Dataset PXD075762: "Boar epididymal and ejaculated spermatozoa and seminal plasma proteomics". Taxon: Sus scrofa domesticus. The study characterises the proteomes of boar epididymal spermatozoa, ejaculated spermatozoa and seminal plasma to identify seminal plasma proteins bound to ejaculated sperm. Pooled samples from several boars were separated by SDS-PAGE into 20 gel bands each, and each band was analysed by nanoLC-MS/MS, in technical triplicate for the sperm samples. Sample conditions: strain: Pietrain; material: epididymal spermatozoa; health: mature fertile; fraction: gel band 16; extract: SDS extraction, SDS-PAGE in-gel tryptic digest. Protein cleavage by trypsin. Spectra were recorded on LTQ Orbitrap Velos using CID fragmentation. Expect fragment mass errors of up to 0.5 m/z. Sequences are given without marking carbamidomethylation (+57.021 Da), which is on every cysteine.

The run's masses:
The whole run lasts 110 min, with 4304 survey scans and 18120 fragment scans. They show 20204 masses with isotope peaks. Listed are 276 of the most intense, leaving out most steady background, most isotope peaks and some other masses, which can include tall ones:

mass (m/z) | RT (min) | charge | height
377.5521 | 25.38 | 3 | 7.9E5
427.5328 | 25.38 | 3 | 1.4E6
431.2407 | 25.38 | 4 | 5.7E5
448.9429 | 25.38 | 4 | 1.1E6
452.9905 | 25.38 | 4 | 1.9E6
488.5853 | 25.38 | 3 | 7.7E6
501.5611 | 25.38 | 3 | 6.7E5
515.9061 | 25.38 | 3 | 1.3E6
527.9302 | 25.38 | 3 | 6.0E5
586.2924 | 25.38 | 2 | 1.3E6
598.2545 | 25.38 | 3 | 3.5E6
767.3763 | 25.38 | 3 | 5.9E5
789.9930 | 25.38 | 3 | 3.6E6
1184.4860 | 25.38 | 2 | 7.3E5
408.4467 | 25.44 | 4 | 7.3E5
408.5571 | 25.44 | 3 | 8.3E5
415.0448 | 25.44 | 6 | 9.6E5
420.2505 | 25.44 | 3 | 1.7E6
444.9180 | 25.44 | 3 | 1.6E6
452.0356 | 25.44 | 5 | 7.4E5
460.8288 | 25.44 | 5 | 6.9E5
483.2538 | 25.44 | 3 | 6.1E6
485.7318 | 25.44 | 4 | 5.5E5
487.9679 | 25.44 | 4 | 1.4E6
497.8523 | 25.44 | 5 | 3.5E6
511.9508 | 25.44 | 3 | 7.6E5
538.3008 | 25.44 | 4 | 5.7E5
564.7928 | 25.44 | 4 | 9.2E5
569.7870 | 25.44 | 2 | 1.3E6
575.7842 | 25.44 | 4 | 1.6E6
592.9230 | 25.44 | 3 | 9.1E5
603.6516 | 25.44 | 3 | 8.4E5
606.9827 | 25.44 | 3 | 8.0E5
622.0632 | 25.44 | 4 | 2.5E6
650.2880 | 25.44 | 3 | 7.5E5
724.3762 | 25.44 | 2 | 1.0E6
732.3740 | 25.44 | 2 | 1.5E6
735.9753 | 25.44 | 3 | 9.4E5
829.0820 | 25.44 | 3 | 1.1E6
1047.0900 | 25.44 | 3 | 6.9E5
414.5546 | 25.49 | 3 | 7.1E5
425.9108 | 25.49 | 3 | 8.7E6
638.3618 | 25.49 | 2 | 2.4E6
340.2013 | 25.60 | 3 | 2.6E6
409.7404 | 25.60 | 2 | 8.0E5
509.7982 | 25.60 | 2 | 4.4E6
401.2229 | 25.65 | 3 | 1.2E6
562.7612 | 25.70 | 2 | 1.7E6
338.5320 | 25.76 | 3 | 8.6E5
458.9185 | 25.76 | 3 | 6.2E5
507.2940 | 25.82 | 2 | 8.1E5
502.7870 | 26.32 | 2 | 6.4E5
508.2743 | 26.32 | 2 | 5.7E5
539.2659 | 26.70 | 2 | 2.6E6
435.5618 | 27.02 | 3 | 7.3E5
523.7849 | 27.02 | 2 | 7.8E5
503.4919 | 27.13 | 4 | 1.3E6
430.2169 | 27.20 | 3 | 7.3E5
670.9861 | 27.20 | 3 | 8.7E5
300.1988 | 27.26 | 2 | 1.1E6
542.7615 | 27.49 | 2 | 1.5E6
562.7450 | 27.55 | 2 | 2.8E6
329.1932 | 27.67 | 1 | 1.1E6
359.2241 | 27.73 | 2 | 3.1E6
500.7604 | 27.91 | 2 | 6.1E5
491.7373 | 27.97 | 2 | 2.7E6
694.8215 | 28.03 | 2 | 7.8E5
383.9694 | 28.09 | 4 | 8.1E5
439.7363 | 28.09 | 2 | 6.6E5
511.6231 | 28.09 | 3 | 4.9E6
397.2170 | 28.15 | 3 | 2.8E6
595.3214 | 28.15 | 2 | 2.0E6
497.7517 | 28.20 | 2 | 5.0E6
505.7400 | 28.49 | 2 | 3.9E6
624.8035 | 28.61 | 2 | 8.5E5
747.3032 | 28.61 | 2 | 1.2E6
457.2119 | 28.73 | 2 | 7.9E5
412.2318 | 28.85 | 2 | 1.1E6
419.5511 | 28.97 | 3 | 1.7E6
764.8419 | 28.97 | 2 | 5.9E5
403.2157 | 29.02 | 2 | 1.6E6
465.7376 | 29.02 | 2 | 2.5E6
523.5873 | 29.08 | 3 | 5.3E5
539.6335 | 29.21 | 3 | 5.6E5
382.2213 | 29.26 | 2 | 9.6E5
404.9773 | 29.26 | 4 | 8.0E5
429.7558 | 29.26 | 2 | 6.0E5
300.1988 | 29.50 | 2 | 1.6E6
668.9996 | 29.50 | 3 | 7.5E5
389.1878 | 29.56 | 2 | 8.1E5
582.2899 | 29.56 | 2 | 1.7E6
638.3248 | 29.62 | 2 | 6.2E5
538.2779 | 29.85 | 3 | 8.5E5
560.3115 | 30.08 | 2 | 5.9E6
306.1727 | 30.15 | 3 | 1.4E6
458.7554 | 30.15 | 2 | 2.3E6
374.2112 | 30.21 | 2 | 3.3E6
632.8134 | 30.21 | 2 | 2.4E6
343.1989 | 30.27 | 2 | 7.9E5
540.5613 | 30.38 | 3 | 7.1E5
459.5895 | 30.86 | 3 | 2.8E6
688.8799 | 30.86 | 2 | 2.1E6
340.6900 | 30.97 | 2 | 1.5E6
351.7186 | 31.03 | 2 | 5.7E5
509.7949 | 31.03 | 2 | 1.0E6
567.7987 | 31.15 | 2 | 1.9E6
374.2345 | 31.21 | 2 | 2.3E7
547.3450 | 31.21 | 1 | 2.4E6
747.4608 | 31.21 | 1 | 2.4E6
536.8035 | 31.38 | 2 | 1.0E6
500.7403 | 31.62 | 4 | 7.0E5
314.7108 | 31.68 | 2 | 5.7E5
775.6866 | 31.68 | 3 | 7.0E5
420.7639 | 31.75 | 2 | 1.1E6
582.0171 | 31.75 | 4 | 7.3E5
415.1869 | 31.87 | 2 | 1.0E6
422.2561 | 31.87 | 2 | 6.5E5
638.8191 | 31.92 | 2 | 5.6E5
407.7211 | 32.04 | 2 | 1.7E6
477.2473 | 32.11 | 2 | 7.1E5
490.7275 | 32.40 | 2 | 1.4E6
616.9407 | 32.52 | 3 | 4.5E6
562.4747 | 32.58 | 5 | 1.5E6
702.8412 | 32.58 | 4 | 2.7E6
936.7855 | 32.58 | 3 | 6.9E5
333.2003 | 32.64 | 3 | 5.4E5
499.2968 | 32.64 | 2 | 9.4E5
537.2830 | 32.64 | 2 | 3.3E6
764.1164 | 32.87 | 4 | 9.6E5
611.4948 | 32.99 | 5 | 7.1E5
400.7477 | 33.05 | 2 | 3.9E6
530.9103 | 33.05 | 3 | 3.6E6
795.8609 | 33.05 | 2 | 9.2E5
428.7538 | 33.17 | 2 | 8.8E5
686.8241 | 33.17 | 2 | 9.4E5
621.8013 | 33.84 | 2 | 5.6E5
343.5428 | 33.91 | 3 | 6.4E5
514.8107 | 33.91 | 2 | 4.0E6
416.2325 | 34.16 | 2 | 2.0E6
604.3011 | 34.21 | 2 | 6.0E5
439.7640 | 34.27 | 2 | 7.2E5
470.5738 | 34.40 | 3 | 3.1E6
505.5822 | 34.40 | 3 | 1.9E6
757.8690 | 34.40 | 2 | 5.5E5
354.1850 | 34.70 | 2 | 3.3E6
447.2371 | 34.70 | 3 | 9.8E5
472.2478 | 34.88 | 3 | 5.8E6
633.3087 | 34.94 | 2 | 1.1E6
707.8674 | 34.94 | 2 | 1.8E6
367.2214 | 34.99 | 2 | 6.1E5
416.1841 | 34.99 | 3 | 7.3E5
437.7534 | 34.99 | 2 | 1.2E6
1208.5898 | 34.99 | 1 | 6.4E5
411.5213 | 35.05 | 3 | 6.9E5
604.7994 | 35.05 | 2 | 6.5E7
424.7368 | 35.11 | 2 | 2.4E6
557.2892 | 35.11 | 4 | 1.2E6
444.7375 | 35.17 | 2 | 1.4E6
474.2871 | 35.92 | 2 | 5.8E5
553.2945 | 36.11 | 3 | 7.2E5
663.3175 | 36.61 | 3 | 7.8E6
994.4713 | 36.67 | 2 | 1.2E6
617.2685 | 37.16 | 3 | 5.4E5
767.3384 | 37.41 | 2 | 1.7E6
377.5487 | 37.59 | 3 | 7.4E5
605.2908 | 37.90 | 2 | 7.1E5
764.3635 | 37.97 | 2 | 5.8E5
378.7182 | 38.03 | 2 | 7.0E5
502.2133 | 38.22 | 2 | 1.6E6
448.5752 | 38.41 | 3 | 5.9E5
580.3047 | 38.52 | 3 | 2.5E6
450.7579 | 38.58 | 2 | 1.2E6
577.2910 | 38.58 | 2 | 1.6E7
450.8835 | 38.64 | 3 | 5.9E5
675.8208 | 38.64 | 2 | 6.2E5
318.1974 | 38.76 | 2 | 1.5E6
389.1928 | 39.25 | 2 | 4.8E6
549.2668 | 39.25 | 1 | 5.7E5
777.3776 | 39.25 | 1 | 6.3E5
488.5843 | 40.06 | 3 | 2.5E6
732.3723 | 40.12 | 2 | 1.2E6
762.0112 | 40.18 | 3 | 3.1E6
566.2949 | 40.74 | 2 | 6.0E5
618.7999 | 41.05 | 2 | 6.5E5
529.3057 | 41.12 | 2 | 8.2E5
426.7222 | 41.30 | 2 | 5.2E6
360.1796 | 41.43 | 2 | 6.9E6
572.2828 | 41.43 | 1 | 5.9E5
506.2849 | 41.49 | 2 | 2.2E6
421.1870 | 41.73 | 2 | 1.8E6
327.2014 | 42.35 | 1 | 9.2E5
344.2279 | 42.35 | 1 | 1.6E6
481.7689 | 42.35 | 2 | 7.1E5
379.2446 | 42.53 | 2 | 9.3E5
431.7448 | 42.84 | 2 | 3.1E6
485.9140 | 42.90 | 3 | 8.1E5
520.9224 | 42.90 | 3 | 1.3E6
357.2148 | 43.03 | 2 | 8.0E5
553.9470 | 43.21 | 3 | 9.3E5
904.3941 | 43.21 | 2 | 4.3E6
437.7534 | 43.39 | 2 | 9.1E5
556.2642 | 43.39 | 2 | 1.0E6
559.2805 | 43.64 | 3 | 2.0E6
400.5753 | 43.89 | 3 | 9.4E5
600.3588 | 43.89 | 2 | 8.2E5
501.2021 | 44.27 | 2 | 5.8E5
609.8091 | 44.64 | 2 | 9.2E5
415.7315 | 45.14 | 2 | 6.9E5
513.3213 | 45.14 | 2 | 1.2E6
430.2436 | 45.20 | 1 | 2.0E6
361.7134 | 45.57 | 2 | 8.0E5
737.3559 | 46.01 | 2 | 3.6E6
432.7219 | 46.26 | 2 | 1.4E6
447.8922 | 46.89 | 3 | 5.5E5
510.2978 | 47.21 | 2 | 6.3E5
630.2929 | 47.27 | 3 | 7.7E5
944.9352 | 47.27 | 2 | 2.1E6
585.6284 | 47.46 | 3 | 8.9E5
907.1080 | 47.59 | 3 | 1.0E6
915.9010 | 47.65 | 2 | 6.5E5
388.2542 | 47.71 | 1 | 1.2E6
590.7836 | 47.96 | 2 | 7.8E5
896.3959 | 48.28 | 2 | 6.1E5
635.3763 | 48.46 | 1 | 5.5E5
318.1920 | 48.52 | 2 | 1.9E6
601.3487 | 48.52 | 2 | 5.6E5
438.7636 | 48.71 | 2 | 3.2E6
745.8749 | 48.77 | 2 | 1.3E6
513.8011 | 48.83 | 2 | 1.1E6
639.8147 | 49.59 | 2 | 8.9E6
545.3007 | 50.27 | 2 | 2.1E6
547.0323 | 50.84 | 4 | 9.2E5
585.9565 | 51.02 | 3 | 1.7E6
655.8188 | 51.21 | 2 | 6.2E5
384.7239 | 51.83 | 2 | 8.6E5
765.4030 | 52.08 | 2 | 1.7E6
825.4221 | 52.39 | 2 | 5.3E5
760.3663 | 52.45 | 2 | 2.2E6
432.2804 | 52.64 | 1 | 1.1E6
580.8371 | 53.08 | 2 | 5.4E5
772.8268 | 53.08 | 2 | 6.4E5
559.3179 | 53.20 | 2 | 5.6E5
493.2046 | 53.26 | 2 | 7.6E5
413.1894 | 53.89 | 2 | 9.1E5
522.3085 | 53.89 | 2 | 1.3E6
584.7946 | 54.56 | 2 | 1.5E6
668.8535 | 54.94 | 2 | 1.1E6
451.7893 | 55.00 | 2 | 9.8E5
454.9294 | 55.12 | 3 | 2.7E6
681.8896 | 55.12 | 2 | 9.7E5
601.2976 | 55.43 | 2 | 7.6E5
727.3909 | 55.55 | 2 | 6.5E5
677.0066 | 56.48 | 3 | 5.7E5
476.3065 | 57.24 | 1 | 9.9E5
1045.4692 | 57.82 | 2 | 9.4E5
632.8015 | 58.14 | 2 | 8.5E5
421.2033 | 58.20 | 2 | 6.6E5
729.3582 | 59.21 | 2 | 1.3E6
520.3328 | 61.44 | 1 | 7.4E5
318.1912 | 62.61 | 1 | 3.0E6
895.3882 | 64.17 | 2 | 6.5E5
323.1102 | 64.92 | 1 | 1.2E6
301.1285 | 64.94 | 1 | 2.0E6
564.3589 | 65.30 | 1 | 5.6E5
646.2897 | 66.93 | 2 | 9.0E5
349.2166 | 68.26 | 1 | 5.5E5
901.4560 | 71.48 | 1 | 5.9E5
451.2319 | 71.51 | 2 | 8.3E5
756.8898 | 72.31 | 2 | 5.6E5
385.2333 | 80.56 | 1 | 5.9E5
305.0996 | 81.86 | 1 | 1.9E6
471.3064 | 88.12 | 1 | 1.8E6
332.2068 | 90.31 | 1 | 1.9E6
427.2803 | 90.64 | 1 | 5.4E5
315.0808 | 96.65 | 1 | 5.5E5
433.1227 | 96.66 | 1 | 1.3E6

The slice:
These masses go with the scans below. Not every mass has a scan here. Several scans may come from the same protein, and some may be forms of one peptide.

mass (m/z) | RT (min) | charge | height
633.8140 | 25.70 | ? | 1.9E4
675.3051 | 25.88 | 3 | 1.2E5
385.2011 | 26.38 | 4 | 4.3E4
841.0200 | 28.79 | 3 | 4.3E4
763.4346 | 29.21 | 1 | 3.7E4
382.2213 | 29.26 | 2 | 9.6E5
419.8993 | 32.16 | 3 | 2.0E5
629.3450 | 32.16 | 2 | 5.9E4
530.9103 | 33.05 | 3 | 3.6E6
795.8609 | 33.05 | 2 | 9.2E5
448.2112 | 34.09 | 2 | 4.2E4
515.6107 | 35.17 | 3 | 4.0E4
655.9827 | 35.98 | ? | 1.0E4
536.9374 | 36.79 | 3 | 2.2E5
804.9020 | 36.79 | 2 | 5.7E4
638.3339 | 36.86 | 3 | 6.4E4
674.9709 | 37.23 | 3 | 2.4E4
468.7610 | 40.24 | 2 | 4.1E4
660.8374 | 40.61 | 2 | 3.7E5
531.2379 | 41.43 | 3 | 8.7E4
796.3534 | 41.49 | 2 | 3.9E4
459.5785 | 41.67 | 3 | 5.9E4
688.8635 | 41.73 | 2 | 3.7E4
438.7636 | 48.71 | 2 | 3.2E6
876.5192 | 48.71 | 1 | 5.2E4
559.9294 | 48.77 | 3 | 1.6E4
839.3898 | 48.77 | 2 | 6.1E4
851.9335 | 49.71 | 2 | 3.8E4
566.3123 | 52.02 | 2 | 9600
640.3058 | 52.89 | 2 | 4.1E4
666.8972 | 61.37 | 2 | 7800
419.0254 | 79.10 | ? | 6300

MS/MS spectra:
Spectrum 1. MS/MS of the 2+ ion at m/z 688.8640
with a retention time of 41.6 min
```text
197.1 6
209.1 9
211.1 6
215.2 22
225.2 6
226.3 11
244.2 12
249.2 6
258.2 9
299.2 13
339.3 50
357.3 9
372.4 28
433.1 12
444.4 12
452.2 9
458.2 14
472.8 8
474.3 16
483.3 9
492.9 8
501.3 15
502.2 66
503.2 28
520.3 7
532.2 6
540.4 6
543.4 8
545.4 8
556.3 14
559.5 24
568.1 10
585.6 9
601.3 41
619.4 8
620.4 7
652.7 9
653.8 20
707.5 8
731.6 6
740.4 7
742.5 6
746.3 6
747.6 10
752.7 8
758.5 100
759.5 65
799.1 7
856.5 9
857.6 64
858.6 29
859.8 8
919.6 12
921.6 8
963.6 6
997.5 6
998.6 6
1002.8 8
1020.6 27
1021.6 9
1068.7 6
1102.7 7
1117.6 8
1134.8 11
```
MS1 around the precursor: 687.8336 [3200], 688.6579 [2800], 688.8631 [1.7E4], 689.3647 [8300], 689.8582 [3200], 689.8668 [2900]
Peaks accounted for: y2 244.2, y3 372.4, y4 501.3, y6 758.5, y7 857.6, y8 1020.6, y9 1134.8, y9^2 568.1, b3 357.3, b4 520.3, b5 619.4, y2-H2O 226.3, y4-H2O 483.3, y6-H2O 740.4, b2-H2O 225.2, b3-H2O 339.3, b4-H2O 502.2, b5-H2O 601.3, a2 215.2, y7+i 858.6, y8+i 1021.6
Candidates, best first:
* ELNYVAWEKPK, probability 99%
Protein: Bis(5'-nucleosyl)-tetraphosphatase [asymmetrical] (NUDT2, P50584)

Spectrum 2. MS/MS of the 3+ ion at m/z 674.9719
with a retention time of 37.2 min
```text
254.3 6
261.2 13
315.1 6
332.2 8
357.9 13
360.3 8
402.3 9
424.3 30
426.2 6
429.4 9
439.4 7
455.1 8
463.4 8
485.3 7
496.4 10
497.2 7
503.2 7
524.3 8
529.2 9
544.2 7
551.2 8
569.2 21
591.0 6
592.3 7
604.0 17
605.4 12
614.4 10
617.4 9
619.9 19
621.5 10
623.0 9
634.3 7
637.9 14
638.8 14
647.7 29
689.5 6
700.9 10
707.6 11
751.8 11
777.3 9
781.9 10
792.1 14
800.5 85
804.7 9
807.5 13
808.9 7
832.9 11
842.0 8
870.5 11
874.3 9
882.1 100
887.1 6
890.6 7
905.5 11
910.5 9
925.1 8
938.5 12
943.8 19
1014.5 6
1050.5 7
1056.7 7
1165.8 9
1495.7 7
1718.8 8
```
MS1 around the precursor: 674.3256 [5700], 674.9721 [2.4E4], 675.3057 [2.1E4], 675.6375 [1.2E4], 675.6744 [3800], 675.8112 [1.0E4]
Peaks accounted for: y7 807.5, y9 1050.5, y10 1165.8, y13^2 751.8, y14^2 800.5, y15^2 882.1, y16^2 938.5, b2 261.2, b3 424.3, b9^2 551.2, b14^2 832.9, b16^2 925.1, y8-NH3 905.5, b4-H2O 503.2
Candidates, best first:
* M(ox)LYPSHLDQDCSSNIAR, probability 99%
Protein: Cytosolic 5'-nucleotidase 1B (LOC100516797, A0A4X1U7R5)

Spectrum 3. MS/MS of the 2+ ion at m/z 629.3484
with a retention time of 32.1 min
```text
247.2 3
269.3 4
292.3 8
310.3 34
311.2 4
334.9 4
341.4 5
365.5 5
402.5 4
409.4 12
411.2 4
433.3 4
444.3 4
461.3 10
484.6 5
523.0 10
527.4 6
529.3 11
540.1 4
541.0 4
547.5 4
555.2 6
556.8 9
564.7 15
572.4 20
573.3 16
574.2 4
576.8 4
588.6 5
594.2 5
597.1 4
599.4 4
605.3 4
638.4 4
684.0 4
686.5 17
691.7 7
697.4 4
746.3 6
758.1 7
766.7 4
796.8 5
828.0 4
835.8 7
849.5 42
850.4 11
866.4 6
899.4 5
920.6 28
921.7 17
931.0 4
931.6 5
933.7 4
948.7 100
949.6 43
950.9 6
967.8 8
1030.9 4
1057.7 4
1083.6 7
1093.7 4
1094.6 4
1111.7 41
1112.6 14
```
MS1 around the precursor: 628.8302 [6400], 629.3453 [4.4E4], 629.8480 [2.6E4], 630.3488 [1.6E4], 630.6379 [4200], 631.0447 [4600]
Peaks accounted for: y2 310.3, y3 409.4, y4 572.4, y8 1057.7, y8^2 529.3, b4 444.3, b6 686.5, b7 849.5, b8 948.7, b9 1111.7, y2-H2O 292.3, b8-NH3 931.6, b9-NH3 1094.6, a8 920.6, a9 1083.6, b7+i 850.4, b8+i 949.6, b9+i 1112.6
Candidates, best first:
* LSSREIYVYK, probability 99%
Protein: UPAR/Ly6 domain-containing protein (A0A8D2C2K2)

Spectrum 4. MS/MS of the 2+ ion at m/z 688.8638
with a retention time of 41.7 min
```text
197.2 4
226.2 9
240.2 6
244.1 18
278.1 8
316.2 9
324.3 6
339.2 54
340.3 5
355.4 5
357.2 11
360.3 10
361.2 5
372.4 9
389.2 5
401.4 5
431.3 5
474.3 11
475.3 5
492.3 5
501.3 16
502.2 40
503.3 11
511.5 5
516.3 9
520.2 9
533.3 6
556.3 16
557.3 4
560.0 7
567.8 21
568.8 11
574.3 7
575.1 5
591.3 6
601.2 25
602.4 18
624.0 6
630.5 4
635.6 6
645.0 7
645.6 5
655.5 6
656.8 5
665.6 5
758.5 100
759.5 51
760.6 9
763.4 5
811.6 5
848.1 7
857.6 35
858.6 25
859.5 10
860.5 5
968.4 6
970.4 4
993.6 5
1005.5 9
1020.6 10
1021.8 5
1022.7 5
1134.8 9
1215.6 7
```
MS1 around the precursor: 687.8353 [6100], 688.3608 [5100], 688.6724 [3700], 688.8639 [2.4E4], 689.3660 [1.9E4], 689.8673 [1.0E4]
The same precursor as scan 1 and at about the same time. Shared peaks include scan 1's b4, y2, y3, y4, y6, y7, y8 and y9.
Peaks accounted for: y2 244.1, y3 372.4, y4 501.3, y6 758.5, y7 857.6, y8 1020.6, y9 1134.8, b3 357.2, b4 520.2, b8 1005.5, y3-NH3 355.4, b3-H2O 339.2, b5-H2O 601.2, a4 492.3, a5 591.3, y2-H2O or b2-NH3 226.2, b4-H2O or y8-H2O^2 502.2, y6+i 759.5, y7+i 858.6
Candidates, best first:
* ELNYVAWEKPK, probability 99%
Protein: Bis(5'-nucleosyl)-tetraphosphatase [asymmetrical] (NUDT2, P50584)

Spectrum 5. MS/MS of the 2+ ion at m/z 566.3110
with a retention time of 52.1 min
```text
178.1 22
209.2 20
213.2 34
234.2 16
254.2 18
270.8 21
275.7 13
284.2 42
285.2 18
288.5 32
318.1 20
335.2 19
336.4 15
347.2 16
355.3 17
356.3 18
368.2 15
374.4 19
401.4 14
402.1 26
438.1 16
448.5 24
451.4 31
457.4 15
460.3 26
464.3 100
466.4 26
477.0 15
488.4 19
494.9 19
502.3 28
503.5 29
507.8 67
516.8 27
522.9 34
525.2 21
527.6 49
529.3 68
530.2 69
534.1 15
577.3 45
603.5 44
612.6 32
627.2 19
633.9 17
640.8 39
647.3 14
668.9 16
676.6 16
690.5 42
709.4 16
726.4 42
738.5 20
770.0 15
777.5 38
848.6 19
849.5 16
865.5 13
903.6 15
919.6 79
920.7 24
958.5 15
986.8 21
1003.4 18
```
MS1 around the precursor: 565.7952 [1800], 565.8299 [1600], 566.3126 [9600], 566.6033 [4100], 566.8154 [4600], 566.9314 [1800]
Peaks accounted for: y2 335.2, y3 464.3, y4 577.3, y5 690.5, y6 777.5, y7 848.6, y8 919.6, y8^2 460.3, b2 213.2, b3 284.2, b4 355.3, y2-NH3 318.1, y8+i 920.7
Candidates, best first:
* VLAASLLECR, probability 99%
Protein: Tumor necrosis factor alpha-induced protein 8-like protein 1 (TNFAIP8L1, A0A8D0K2E0)

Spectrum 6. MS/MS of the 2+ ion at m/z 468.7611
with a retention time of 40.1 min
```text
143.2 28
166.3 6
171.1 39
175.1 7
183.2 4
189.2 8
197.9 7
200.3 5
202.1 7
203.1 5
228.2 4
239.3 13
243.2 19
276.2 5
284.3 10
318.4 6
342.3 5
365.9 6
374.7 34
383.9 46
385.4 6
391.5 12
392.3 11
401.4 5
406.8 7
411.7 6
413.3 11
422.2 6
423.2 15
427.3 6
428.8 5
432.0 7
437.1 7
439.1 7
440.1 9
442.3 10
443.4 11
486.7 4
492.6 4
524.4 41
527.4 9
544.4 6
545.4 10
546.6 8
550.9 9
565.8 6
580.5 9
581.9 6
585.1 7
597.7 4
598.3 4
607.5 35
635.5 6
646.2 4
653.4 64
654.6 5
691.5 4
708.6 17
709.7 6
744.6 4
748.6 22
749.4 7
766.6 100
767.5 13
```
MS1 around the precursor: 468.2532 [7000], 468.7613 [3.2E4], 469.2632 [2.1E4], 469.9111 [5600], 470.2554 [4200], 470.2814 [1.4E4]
Peaks accounted for: y2 276.2, y3 423.2, y4 524.4, y5 653.4, y6 766.6, y6^2 383.9, b2 171.1, b3 284.3, b4 413.3, y5-H2O 635.5, a2 143.2, y6+i 767.5
Candidates, best first:
* AVLETFTR, probability 99%
Protein: IQ motif containing F1 (IQCF1, A0A8D1BB20)

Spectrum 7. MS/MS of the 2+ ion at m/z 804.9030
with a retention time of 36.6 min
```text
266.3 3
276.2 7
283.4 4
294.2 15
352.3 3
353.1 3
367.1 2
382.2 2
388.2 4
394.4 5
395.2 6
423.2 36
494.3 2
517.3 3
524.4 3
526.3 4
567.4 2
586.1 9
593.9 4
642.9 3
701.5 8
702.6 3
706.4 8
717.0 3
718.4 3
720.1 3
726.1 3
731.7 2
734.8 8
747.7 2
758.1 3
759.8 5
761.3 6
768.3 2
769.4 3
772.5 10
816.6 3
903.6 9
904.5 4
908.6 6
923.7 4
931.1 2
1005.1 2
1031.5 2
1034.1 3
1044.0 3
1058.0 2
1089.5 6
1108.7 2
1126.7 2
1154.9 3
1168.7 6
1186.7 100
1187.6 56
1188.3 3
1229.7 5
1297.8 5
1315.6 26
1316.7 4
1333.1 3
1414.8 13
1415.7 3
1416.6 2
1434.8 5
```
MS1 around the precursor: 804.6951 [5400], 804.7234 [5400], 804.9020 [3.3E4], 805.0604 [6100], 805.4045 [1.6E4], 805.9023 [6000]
Peaks accounted for: y6 701.5, y7 816.6, y8 903.6, y10 1089.5, y11 1186.7, y11^2 593.9, y12 1315.6, y13 1414.8, b3 294.2, b4 423.2, b7 706.4, b9 908.6, b14 1434.8, y11-H2O 1168.7, y12-H2O 1297.8, b3-H2O 276.2, a3 266.3, a4 395.2, y6+i 702.6, y8+i 904.5, y11+i 1187.6, y12+i 1316.7, y13+i 1415.7
Candidates, best first:
* GHVEPGESDLQTALR, probability 99%
Protein: Bis(5'-nucleosyl)-tetraphosphatase [asymmetrical] (NUDT2, P50584)

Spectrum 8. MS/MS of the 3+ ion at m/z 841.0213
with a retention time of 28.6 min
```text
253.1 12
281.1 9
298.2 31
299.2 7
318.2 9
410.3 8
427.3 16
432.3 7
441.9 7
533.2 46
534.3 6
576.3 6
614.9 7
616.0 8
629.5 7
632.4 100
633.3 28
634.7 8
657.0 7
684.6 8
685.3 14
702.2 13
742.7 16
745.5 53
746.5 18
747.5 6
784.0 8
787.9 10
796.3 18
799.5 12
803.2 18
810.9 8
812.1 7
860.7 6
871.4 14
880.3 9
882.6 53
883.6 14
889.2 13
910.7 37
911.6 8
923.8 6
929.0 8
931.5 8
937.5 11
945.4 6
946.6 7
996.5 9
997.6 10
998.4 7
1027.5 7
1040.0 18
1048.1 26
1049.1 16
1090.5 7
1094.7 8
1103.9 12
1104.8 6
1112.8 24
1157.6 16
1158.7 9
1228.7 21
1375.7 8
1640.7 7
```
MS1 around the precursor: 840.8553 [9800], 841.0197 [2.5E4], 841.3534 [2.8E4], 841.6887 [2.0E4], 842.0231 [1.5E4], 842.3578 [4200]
Peaks accounted for: y3 432.3, y4 533.2, y5 632.4, y6 745.5, y7 882.6, y7^2 441.9, y8 997.6, y9 1157.6, y10 1228.7, y10^2 614.9, y10^3 410.3, y11 1375.7, y13^2 796.3, y15^2 910.7, y17^2 1048.1, y18^2 1112.8, b2 298.2, b3 427.3, b5 702.2, b7 931.5, b14^2 889.2, b15^2 945.4, b2-NH3 281.1, b8-H2O 1027.5, y4+i 534.3, y5+i 633.3, y6+i 746.5, y7+i 883.6, y9+i 1158.7
Candidates, best first:
* CHECDTKNTFACDHIVTCPR, probability 99%
Protein: UPAR/Ly6 domain-containing protein (A0A8D2C2K2)

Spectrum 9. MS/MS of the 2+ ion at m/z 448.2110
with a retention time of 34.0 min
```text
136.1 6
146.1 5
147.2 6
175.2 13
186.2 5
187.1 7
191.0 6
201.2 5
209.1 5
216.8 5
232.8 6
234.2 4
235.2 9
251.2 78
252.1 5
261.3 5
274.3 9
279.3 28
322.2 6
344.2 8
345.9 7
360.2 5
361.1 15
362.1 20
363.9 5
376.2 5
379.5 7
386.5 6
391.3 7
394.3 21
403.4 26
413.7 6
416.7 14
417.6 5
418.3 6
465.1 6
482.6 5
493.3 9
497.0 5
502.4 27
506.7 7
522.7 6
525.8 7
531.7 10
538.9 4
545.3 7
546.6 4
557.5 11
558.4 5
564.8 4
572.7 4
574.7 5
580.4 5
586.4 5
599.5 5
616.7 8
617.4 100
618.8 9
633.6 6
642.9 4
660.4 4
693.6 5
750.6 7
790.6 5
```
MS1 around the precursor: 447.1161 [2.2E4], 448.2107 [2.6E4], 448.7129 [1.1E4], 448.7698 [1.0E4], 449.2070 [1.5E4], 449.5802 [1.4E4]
Peaks accounted for: y1 175.2, y2 274.3, y3 403.4, y4 502.4, y5 617.4, b2 279.3, b3 394.3, b4 493.3, b3-H2O 376.2, a2 251.2, imm(Y) 136.1
Candidates, best first:
* DYDVEVR, probability 98%
Protein: Bis(5'-nucleosyl)-tetraphosphatase [asymmetrical] (NUDT2, P50584)

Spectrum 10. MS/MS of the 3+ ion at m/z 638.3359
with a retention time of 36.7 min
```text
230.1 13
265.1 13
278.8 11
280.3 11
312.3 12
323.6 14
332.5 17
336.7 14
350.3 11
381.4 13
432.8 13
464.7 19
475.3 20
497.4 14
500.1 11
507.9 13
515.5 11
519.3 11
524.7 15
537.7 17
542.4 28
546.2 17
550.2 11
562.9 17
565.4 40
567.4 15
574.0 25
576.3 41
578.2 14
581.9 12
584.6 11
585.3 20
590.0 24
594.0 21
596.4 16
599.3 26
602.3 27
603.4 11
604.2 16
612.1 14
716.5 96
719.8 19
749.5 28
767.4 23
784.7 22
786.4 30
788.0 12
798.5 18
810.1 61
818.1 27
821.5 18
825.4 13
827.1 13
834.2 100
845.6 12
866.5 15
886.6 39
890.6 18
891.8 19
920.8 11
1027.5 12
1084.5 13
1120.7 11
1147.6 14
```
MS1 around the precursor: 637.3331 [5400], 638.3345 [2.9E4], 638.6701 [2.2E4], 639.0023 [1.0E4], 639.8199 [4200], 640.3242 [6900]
Peaks accounted for: y5 602.3, y6 716.5, y8 886.6, y10^2 574.0, y14^2 786.4, b3 230.1, b8 767.4, b9^2 432.8, b10 1027.5, b11 1084.5, b12^2 599.3, b15^2 784.7, b16^2 834.2, y5-NH3 585.3, b8-H2O 749.5, y5+i 603.4
Candidates, best first:
* AGTITSHVPYGINQKVNN, probability 99%
Protein: Cytosolic 5'-nucleotidase 1B (LOC100516797, A0A4X1U7R5)

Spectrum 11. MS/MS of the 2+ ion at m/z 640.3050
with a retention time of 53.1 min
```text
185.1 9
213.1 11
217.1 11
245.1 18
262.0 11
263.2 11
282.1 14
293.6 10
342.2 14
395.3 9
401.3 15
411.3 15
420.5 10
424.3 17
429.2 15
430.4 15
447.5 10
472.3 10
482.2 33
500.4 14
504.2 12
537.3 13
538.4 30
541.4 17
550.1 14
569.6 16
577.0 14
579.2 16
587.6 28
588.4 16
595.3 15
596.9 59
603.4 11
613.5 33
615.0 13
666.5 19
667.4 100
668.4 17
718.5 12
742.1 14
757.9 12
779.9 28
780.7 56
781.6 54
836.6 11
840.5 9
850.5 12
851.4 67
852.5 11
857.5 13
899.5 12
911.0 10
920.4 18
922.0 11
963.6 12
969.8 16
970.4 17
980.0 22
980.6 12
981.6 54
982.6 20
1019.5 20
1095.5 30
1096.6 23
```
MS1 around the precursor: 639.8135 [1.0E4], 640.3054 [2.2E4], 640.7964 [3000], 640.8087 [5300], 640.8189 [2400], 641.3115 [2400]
Peaks accounted for: no assignments
Candidates, best first: unidentified

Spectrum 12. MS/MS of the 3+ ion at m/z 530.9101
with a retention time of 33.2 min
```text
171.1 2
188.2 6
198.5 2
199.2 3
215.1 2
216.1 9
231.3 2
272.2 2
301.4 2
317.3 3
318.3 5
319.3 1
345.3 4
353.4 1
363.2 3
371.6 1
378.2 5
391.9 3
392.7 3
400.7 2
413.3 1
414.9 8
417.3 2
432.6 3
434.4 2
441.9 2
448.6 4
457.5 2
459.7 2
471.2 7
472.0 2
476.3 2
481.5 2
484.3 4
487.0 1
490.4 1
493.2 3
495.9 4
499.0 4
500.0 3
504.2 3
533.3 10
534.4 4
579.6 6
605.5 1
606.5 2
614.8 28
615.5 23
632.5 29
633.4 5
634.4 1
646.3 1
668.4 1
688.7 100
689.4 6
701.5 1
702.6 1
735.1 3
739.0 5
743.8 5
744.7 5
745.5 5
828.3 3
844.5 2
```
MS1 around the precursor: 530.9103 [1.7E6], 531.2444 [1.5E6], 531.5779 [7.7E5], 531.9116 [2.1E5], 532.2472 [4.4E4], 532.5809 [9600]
Relative to scan 8, this peptide measures about 930.33 Da lighter. Recurring here: scan 8's y4, y5, y7^2 and y10^2.
Peaks accounted for: y2 272.2, y4 533.3, y5 632.5, y7^2 441.9, y9^2 579.6, y10^2 614.8, y11^2 688.7, y12^2 739.0, b2 216.1, b3 363.2, a2 188.2, y4+i 534.4, y5+i 633.4
Candidates, best first:
* NTFACDHIVTCPR, probability 99%
Protein: UPAR/Ly6 domain-containing protein (A0A8D2C2K2)

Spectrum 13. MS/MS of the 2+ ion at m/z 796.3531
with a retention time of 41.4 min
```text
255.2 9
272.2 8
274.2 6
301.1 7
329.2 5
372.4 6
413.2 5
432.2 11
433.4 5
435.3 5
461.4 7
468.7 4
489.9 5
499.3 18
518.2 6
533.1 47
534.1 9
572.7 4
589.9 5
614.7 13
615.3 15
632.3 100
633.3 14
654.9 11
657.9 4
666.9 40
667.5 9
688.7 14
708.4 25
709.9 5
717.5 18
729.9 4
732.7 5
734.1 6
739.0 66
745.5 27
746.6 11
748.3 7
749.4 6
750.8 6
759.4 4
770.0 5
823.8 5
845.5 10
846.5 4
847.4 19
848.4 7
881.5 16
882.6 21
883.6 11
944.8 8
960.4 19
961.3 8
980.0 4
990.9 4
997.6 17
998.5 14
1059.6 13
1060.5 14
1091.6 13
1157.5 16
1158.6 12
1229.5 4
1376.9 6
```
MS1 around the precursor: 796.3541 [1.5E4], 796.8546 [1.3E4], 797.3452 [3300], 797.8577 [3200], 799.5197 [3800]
Relative to scan 12, this peptide measures about 0.98 Da heavier. Shared peaks include scan 12's y2, y4, y5, y11^2 and y12^2.
Peaks accounted for: y2 272.2, y3 432.2, y4 533.1, y5 632.3, y6 745.5, y7 882.6, y8 997.6, y8^2 499.3, y9 1157.5, y11^2 688.7, y12^2 739.0, b4 435.3, b7 847.4, b8 960.4, b9 1059.6, y2-NH3 255.2, y4+i 534.1, y5+i 633.3, y6+i 746.6, b7+i 848.4, y7+i 883.6, b8+i 961.3, y8+i 998.5, y9+i 1158.6
Candidates, best first:
* N(deam)TFACDHIVTCPR, probability 95%
Protein: UPAR/Ly6 domain-containing protein (A0A8D2C2K2)

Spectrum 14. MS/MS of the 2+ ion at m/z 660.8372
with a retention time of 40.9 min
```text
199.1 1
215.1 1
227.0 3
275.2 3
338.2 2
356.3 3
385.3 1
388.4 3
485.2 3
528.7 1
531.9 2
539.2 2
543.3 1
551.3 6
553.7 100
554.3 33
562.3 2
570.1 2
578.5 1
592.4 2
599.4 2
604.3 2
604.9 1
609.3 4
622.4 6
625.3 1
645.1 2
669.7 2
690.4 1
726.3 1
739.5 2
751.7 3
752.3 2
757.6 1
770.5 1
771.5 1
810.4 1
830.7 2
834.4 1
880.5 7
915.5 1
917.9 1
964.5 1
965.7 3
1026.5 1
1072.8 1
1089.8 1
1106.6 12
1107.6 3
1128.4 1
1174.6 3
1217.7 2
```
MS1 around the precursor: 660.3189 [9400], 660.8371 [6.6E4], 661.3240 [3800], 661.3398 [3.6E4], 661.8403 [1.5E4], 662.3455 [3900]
Peaks accounted for: y2 275.2, y3 388.4, y4 551.3, y5 622.4, y7 880.5, y9 1106.6, y9^2 553.7, b10 1174.6, y9+i 1107.6
Candidates, best first:
* LTPEEEAYLQK, probability 99%
Protein: L-lactate dehydrogenase (LDHAL6B, A0A0K0KW08)

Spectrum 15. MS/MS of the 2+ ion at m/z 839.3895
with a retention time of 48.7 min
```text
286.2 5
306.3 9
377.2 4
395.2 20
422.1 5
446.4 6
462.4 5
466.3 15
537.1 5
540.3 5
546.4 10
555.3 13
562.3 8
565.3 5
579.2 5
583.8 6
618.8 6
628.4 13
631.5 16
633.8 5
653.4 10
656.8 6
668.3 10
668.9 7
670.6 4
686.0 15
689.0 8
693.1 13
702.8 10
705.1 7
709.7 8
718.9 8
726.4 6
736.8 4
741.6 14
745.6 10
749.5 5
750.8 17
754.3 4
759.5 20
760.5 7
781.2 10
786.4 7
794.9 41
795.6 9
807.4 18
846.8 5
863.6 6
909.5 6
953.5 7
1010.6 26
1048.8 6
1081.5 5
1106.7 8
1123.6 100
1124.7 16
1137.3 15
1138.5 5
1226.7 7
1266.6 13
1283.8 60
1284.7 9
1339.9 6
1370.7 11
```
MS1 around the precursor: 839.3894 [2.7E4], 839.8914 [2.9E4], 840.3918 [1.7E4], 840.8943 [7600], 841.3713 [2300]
Peaks accounted for: y4 395.2, y5 555.3, y6 668.3, y11 1266.6, y11^2 633.8, y13^2 754.3, b8 863.6, b9 1010.6, b10 1123.6, b10^2 562.3, b11 1283.8, b12 1370.7, b12^2 686.0, b13^2 759.5, y4-H2O 377.2, y12-H2O^2 689.0, y13-H2O^2 745.6, b10-NH3 1106.7, b14^2 or y14-H2O^2 794.9, b10+i 1124.7, b11+i 1284.7
Candidates, best first:
* AVLQEGHQFLCSM(ox)AA, probability 99%
Protein: Bis(5'-nucleosyl)-tetraphosphatase [asymmetrical] (NUDT2, P50584)

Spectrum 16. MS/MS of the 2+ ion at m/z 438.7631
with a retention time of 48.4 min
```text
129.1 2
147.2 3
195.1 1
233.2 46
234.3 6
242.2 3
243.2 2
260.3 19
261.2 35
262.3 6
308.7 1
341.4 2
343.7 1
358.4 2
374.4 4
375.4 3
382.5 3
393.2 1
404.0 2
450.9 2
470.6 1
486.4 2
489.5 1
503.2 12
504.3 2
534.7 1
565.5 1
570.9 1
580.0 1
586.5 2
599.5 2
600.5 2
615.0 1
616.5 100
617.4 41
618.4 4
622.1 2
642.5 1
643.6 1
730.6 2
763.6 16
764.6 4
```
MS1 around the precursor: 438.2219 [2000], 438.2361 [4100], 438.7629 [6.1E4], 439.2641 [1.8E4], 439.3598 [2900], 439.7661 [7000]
Peaks accounted for: y1 147.2, y2 260.3, y3 375.4, y4 503.2, y5 616.5, y6 763.6, y6^2 382.5, b2 261.2, b3 374.4, b6 730.6, y2-H2O 242.2, y4-NH3 486.4, a2 233.2, y4+i 504.3, y6+i 764.6
Candidates, best first:
* IFLQDIK, probability 90%
Protein: Ferritin (FTH1, A0A8D1KMQ5)

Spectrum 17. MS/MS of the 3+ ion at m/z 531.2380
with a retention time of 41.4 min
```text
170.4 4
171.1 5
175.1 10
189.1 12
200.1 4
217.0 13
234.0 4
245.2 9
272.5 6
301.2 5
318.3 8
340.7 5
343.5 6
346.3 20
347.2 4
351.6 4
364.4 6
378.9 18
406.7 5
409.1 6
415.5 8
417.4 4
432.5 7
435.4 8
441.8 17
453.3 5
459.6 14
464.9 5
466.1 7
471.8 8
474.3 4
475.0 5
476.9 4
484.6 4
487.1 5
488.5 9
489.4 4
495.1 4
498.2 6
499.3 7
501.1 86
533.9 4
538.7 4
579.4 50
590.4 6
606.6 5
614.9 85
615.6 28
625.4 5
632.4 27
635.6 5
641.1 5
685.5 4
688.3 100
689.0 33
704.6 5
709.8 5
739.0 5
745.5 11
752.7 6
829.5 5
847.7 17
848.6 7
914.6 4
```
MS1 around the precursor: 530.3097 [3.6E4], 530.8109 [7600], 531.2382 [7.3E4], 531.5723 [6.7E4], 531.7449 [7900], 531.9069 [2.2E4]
Same neutral mass as scan 13, in a different charge state and at about the same time. Recurring here: scan 13's y5, y6, y8^2, y11^2 and y12^2.
Peaks accounted for: y1 175.1, y5 632.4, y6 745.5, y7^2 441.8, y8^2 499.3, y9^2 579.4, y10^2 614.9, y11^2 688.3, y11^3 459.6, y12^2 739.0, b2-NH3 200.1, b3-H2O 346.3, b8-H2O^2 471.8, a2 189.1, b2 or y3^2 217.0
Candidates, best first:
* N(deam)TFACDHIVTCPR, probability 95%
Protein: UPAR/Ly6 domain-containing protein (A0A8D2C2K2)

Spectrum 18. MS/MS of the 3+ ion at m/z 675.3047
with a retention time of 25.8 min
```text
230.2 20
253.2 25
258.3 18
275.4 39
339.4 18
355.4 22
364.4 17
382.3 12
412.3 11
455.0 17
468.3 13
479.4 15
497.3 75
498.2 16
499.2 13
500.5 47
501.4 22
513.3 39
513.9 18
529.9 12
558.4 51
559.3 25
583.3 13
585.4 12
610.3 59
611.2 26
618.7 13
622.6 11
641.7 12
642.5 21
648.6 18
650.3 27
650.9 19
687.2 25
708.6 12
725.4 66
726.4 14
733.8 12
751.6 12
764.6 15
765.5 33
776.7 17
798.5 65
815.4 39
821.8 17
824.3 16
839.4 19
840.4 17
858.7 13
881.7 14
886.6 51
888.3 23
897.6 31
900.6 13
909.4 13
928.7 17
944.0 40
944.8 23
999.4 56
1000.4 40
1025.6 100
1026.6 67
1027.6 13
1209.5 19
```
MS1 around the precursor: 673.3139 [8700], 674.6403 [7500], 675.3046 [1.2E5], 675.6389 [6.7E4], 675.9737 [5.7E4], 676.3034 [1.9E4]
Peaks accounted for: y2 275.4, y5 558.4, y7 815.4, y8 928.7, y9 1025.6, y9^2 513.3, y11^2 650.3, y13^2 764.6, y15^2 886.6, y16^2 944.0, b2 253.2, b3 382.3, b4 497.3, b5 610.3, b6 725.4, b7 839.4, b8 999.4, b8^2 500.5, b10 1209.5, b12^2 733.8, y2-NH3 258.3, y7-NH3 798.5, b4+i 498.2, y5+i 559.3, b5+i 611.2, b6+i 726.4, b8+i 1000.4, y9+i 1026.6
Candidates, best first:
* HDEDIDNCPLQEGPEKK, probability 99%
Protein: Probable cystatin-15 (LOC100515765, A0A8D0IZE6)

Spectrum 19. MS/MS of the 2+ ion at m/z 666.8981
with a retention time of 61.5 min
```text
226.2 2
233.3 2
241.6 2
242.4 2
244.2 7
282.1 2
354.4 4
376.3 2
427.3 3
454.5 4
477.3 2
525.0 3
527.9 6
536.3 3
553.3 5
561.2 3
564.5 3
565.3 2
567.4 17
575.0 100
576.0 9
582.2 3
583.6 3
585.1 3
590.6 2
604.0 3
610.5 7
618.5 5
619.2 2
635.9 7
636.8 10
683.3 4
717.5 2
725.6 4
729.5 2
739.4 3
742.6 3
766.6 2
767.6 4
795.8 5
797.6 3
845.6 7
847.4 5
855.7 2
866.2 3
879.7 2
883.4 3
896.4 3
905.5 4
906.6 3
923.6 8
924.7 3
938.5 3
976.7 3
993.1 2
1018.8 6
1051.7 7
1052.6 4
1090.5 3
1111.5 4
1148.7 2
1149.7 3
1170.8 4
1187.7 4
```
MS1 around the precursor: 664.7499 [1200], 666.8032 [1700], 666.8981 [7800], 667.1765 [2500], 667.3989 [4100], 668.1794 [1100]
Peaks accounted for: y2 244.2, y5 567.4, y8 923.6, y9 1051.7, y10 1148.7, y10^2 575.0, y11^2 610.5, b9 976.7, y2-H2O 226.2, y8-H2O 905.5, y8+i 924.7, y9+i 1052.6
Candidates, best first:
* LAPQQLDIPIPK, probability 99%
Protein: AAA+ ATPase domain-containing protein (A0A8D0XSQ2)

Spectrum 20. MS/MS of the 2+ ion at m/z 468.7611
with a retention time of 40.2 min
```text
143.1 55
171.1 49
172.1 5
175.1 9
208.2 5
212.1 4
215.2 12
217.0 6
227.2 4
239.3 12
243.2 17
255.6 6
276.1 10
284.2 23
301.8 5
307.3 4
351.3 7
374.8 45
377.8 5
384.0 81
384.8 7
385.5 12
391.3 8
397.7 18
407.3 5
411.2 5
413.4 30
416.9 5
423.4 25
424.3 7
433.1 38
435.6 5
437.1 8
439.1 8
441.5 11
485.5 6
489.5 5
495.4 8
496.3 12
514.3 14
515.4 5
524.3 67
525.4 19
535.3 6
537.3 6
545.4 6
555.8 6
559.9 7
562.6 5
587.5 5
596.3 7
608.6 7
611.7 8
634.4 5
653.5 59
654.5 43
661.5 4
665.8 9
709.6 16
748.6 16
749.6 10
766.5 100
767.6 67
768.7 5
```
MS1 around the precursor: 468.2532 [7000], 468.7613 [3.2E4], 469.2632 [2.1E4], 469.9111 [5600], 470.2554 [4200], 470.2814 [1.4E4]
The same precursor as scan 6 and at about the same time. Shared peaks include that scan's b3, b4, y2, y3, y4, y5, y6 and y6^2.
Peaks accounted for: y1 175.1, y2 276.1, y3 423.4, y4 524.3, y5 653.5, y6 766.5, y6^2 384.0, y7^2 433.1, b2 171.1, b3 284.2, b4 413.4, b5 514.3, b6 661.5, b5-H2O 496.3, a2 143.1, y3+i 424.3, b5+i 515.4, y4+i 525.4
Candidates, best first:
* AVLETFTR, probability 99%
Protein: IQ motif containing F1 (IQCF1, A0A8D1BB20)

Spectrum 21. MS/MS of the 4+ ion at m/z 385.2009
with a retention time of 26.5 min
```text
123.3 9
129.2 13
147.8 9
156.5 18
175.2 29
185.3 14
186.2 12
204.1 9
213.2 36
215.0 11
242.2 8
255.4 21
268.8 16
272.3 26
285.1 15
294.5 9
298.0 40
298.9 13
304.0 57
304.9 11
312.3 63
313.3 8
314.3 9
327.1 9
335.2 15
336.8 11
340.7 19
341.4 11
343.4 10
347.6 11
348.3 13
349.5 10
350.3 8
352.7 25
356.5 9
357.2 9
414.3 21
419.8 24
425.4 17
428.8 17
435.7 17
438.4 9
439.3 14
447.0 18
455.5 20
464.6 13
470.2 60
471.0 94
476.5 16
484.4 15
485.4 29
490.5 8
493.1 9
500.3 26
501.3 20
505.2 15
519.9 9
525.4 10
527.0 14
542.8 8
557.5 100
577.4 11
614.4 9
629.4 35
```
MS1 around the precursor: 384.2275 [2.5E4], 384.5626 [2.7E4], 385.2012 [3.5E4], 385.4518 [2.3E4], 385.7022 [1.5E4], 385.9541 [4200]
Peaks accounted for: y1 175.2, y2 312.3, y3 425.4, y3^2 213.2, y7^3 304.0, y8^2 519.9, y9^2 577.4, b4 500.3, b5 629.4, b7^2 428.8, b8^2 493.1, b9^2 557.5, y6^2 or b7-H2O^2 419.8
Candidates, best first:
* DRIDEARQELHR, probability 99%
Protein: ADP-ribosylation factor 6 (ARF6, Q007T5)

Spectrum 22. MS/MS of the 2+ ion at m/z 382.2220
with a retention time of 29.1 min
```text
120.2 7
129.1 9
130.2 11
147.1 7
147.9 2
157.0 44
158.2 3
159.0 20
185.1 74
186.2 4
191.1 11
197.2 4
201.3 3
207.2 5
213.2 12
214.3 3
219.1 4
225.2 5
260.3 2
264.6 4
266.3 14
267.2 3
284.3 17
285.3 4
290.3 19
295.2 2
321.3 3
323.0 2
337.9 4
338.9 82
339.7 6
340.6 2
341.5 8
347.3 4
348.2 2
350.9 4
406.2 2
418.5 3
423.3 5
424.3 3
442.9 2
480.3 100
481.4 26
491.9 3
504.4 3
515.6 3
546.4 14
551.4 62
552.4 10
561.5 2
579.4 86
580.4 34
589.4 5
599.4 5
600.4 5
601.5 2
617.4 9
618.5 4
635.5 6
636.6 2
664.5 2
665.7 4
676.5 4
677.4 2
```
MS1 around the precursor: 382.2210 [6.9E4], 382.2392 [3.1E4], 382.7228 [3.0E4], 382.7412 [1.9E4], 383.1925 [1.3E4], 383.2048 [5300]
Peaks accounted for: y1 147.1, y2 260.3, y3 423.3, y4 480.3, y5 579.4, y5^2 290.3, y6 676.5, y6^2 338.9, b2 185.1, b3 284.3, b5 504.4, b6 617.4, y1-H2O 129.1, y1-NH3 130.2, b3-H2O 266.3, b6-H2O 599.4, a2 157.0, y4+i 481.4, y5+i 580.4, b6+i 618.5
Candidates, best first:
* SPVGYLK, probability 99%
Protein: Cytosolic 5'-nucleotidase 1B (LOC100516797, A0A4X1U7R5)

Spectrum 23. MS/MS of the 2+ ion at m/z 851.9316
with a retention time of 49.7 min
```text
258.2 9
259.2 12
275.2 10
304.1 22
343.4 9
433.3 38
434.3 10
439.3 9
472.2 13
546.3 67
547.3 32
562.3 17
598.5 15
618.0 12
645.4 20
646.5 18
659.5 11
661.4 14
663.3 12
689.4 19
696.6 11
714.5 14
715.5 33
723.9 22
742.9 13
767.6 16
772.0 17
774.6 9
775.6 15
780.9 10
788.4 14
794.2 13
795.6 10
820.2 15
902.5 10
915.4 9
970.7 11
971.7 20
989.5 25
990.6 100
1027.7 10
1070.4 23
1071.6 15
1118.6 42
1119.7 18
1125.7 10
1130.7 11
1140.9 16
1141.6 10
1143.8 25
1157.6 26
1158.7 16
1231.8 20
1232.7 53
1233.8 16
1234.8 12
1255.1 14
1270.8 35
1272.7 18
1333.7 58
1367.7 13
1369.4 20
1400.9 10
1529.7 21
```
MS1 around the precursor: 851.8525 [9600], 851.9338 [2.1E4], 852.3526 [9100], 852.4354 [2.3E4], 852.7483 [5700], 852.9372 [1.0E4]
Peaks accounted for: y2 304.1, y3 433.3, y4 546.3, y5 645.4, y6 774.6, y7 902.5, y8 989.5, y10 1231.8, b3 258.2, b5 472.2, b7 714.5, b11 1157.6, b12 1270.8, b7-H2O 696.6, a4 343.4, y3+i 434.3, y4+i 547.3, b11+i 1158.7
Candidates, best first:
* SGLLTNQSQEVLEER, probability 99%
Protein: Spermatogenesis associated 19 (SPATA19, A0A8D0IGJ5)

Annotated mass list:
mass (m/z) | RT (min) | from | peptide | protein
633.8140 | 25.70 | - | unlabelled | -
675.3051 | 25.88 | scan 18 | HDEDIDNCPLQEGPEKK | Probable cystatin-15 (A0A8D0IZE6)
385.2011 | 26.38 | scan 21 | DRIDEARQELHR | ARF6
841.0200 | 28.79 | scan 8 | CHECDTKNTFACDHIVTCPR | UPAR/Ly6 domain-containing protein (A0A8D2C2K2)
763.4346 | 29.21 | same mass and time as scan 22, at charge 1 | SPVGYLK | Cytosolic 5'-nucleotidase 1B (A0A4X1U7R5)
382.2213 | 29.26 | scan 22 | SPVGYLK | Cytosolic 5'-nucleotidase 1B (A0A4X1U7R5)
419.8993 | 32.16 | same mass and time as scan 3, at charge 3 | LSSREIYVYK | UPAR/Ly6 domain-containing protein (A0A8D2C2K2)
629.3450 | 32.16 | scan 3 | LSSREIYVYK | UPAR/Ly6 domain-containing protein (A0A8D2C2K2)
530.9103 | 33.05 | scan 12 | NTFACDHIVTCPR | UPAR/Ly6 domain-containing protein (A0A8D2C2K2)
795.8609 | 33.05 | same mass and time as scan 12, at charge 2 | NTFACDHIVTCPR | UPAR/Ly6 domain-containing protein (A0A8D2C2K2)
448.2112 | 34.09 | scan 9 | DYDVEVR | NUDT2
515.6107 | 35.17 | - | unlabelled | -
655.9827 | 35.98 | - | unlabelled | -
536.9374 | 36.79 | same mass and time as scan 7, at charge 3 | GHVEPGESDLQTALR | NUDT2
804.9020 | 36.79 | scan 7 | GHVEPGESDLQTALR | NUDT2
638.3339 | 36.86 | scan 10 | AGTITSHVPYGINQKVNN | Cytosolic 5'-nucleotidase 1B (A0A4X1U7R5)
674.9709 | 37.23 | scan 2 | M(ox)LYPSHLDQDCSSNIAR | Cytosolic 5'-nucleotidase 1B (A0A4X1U7R5)
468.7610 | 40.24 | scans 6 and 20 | AVLETFTR | IQCF1
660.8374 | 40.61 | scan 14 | LTPEEEAYLQK | LDHAL6B
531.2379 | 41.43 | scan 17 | N(deam)TFACDHIVTCPR | UPAR/Ly6 domain-containing protein (A0A8D2C2K2)
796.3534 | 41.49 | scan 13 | N(deam)TFACDHIVTCPR | UPAR/Ly6 domain-containing protein (A0A8D2C2K2)
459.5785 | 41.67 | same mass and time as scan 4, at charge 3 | ELNYVAWEKPK | NUDT2
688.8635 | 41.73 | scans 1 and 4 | ELNYVAWEKPK | NUDT2
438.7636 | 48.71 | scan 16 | IFLQDIK | FTH1
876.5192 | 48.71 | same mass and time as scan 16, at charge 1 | IFLQDIK | FTH1
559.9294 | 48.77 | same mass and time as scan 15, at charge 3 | AVLQEGHQFLCSM(ox)AA | NUDT2
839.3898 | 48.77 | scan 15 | AVLQEGHQFLCSM(ox)AA | NUDT2
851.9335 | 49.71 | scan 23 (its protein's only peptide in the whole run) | SGLLTNQSQEVLEER | SPATA19 (rests on one peptide)
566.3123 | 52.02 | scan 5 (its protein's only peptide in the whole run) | VLAASLLECR | TNFAIP8L1 (rests on one peptide)
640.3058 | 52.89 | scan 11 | unlabelled | -
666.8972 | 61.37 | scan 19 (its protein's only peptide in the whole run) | LAPQQLDIPIPK | AAA+ ATPase domain-containing protein (A0A8D0XSQ2) (rests on one peptide)
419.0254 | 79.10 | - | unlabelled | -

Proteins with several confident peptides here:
- Scans 1, 4, 7, 9 and 15: 4 peptides of Bis(5'-nucleosyl)-tetraphosphatase [asymmetrical] (NUDT2, P50584). These scans cover residues 43-57, 79-89, 100-106 and 133-147 of its 147 residues.
- Scans 2, 10 and 22: 3 peptides of Cytosolic 5'-nucleotidase 1B (LOC100516797, A0A4X1U7R5). These scans cover residues 276-292, 436-442 and 614-631 of its 631 residues.
- Scans 3, 8, 12, 13 and 17: 3 peptides of UPAR/Ly6 domain-containing protein (A0A8D2C2K2). These scans cover residues 28-47 and 59-68 of its 154 residues.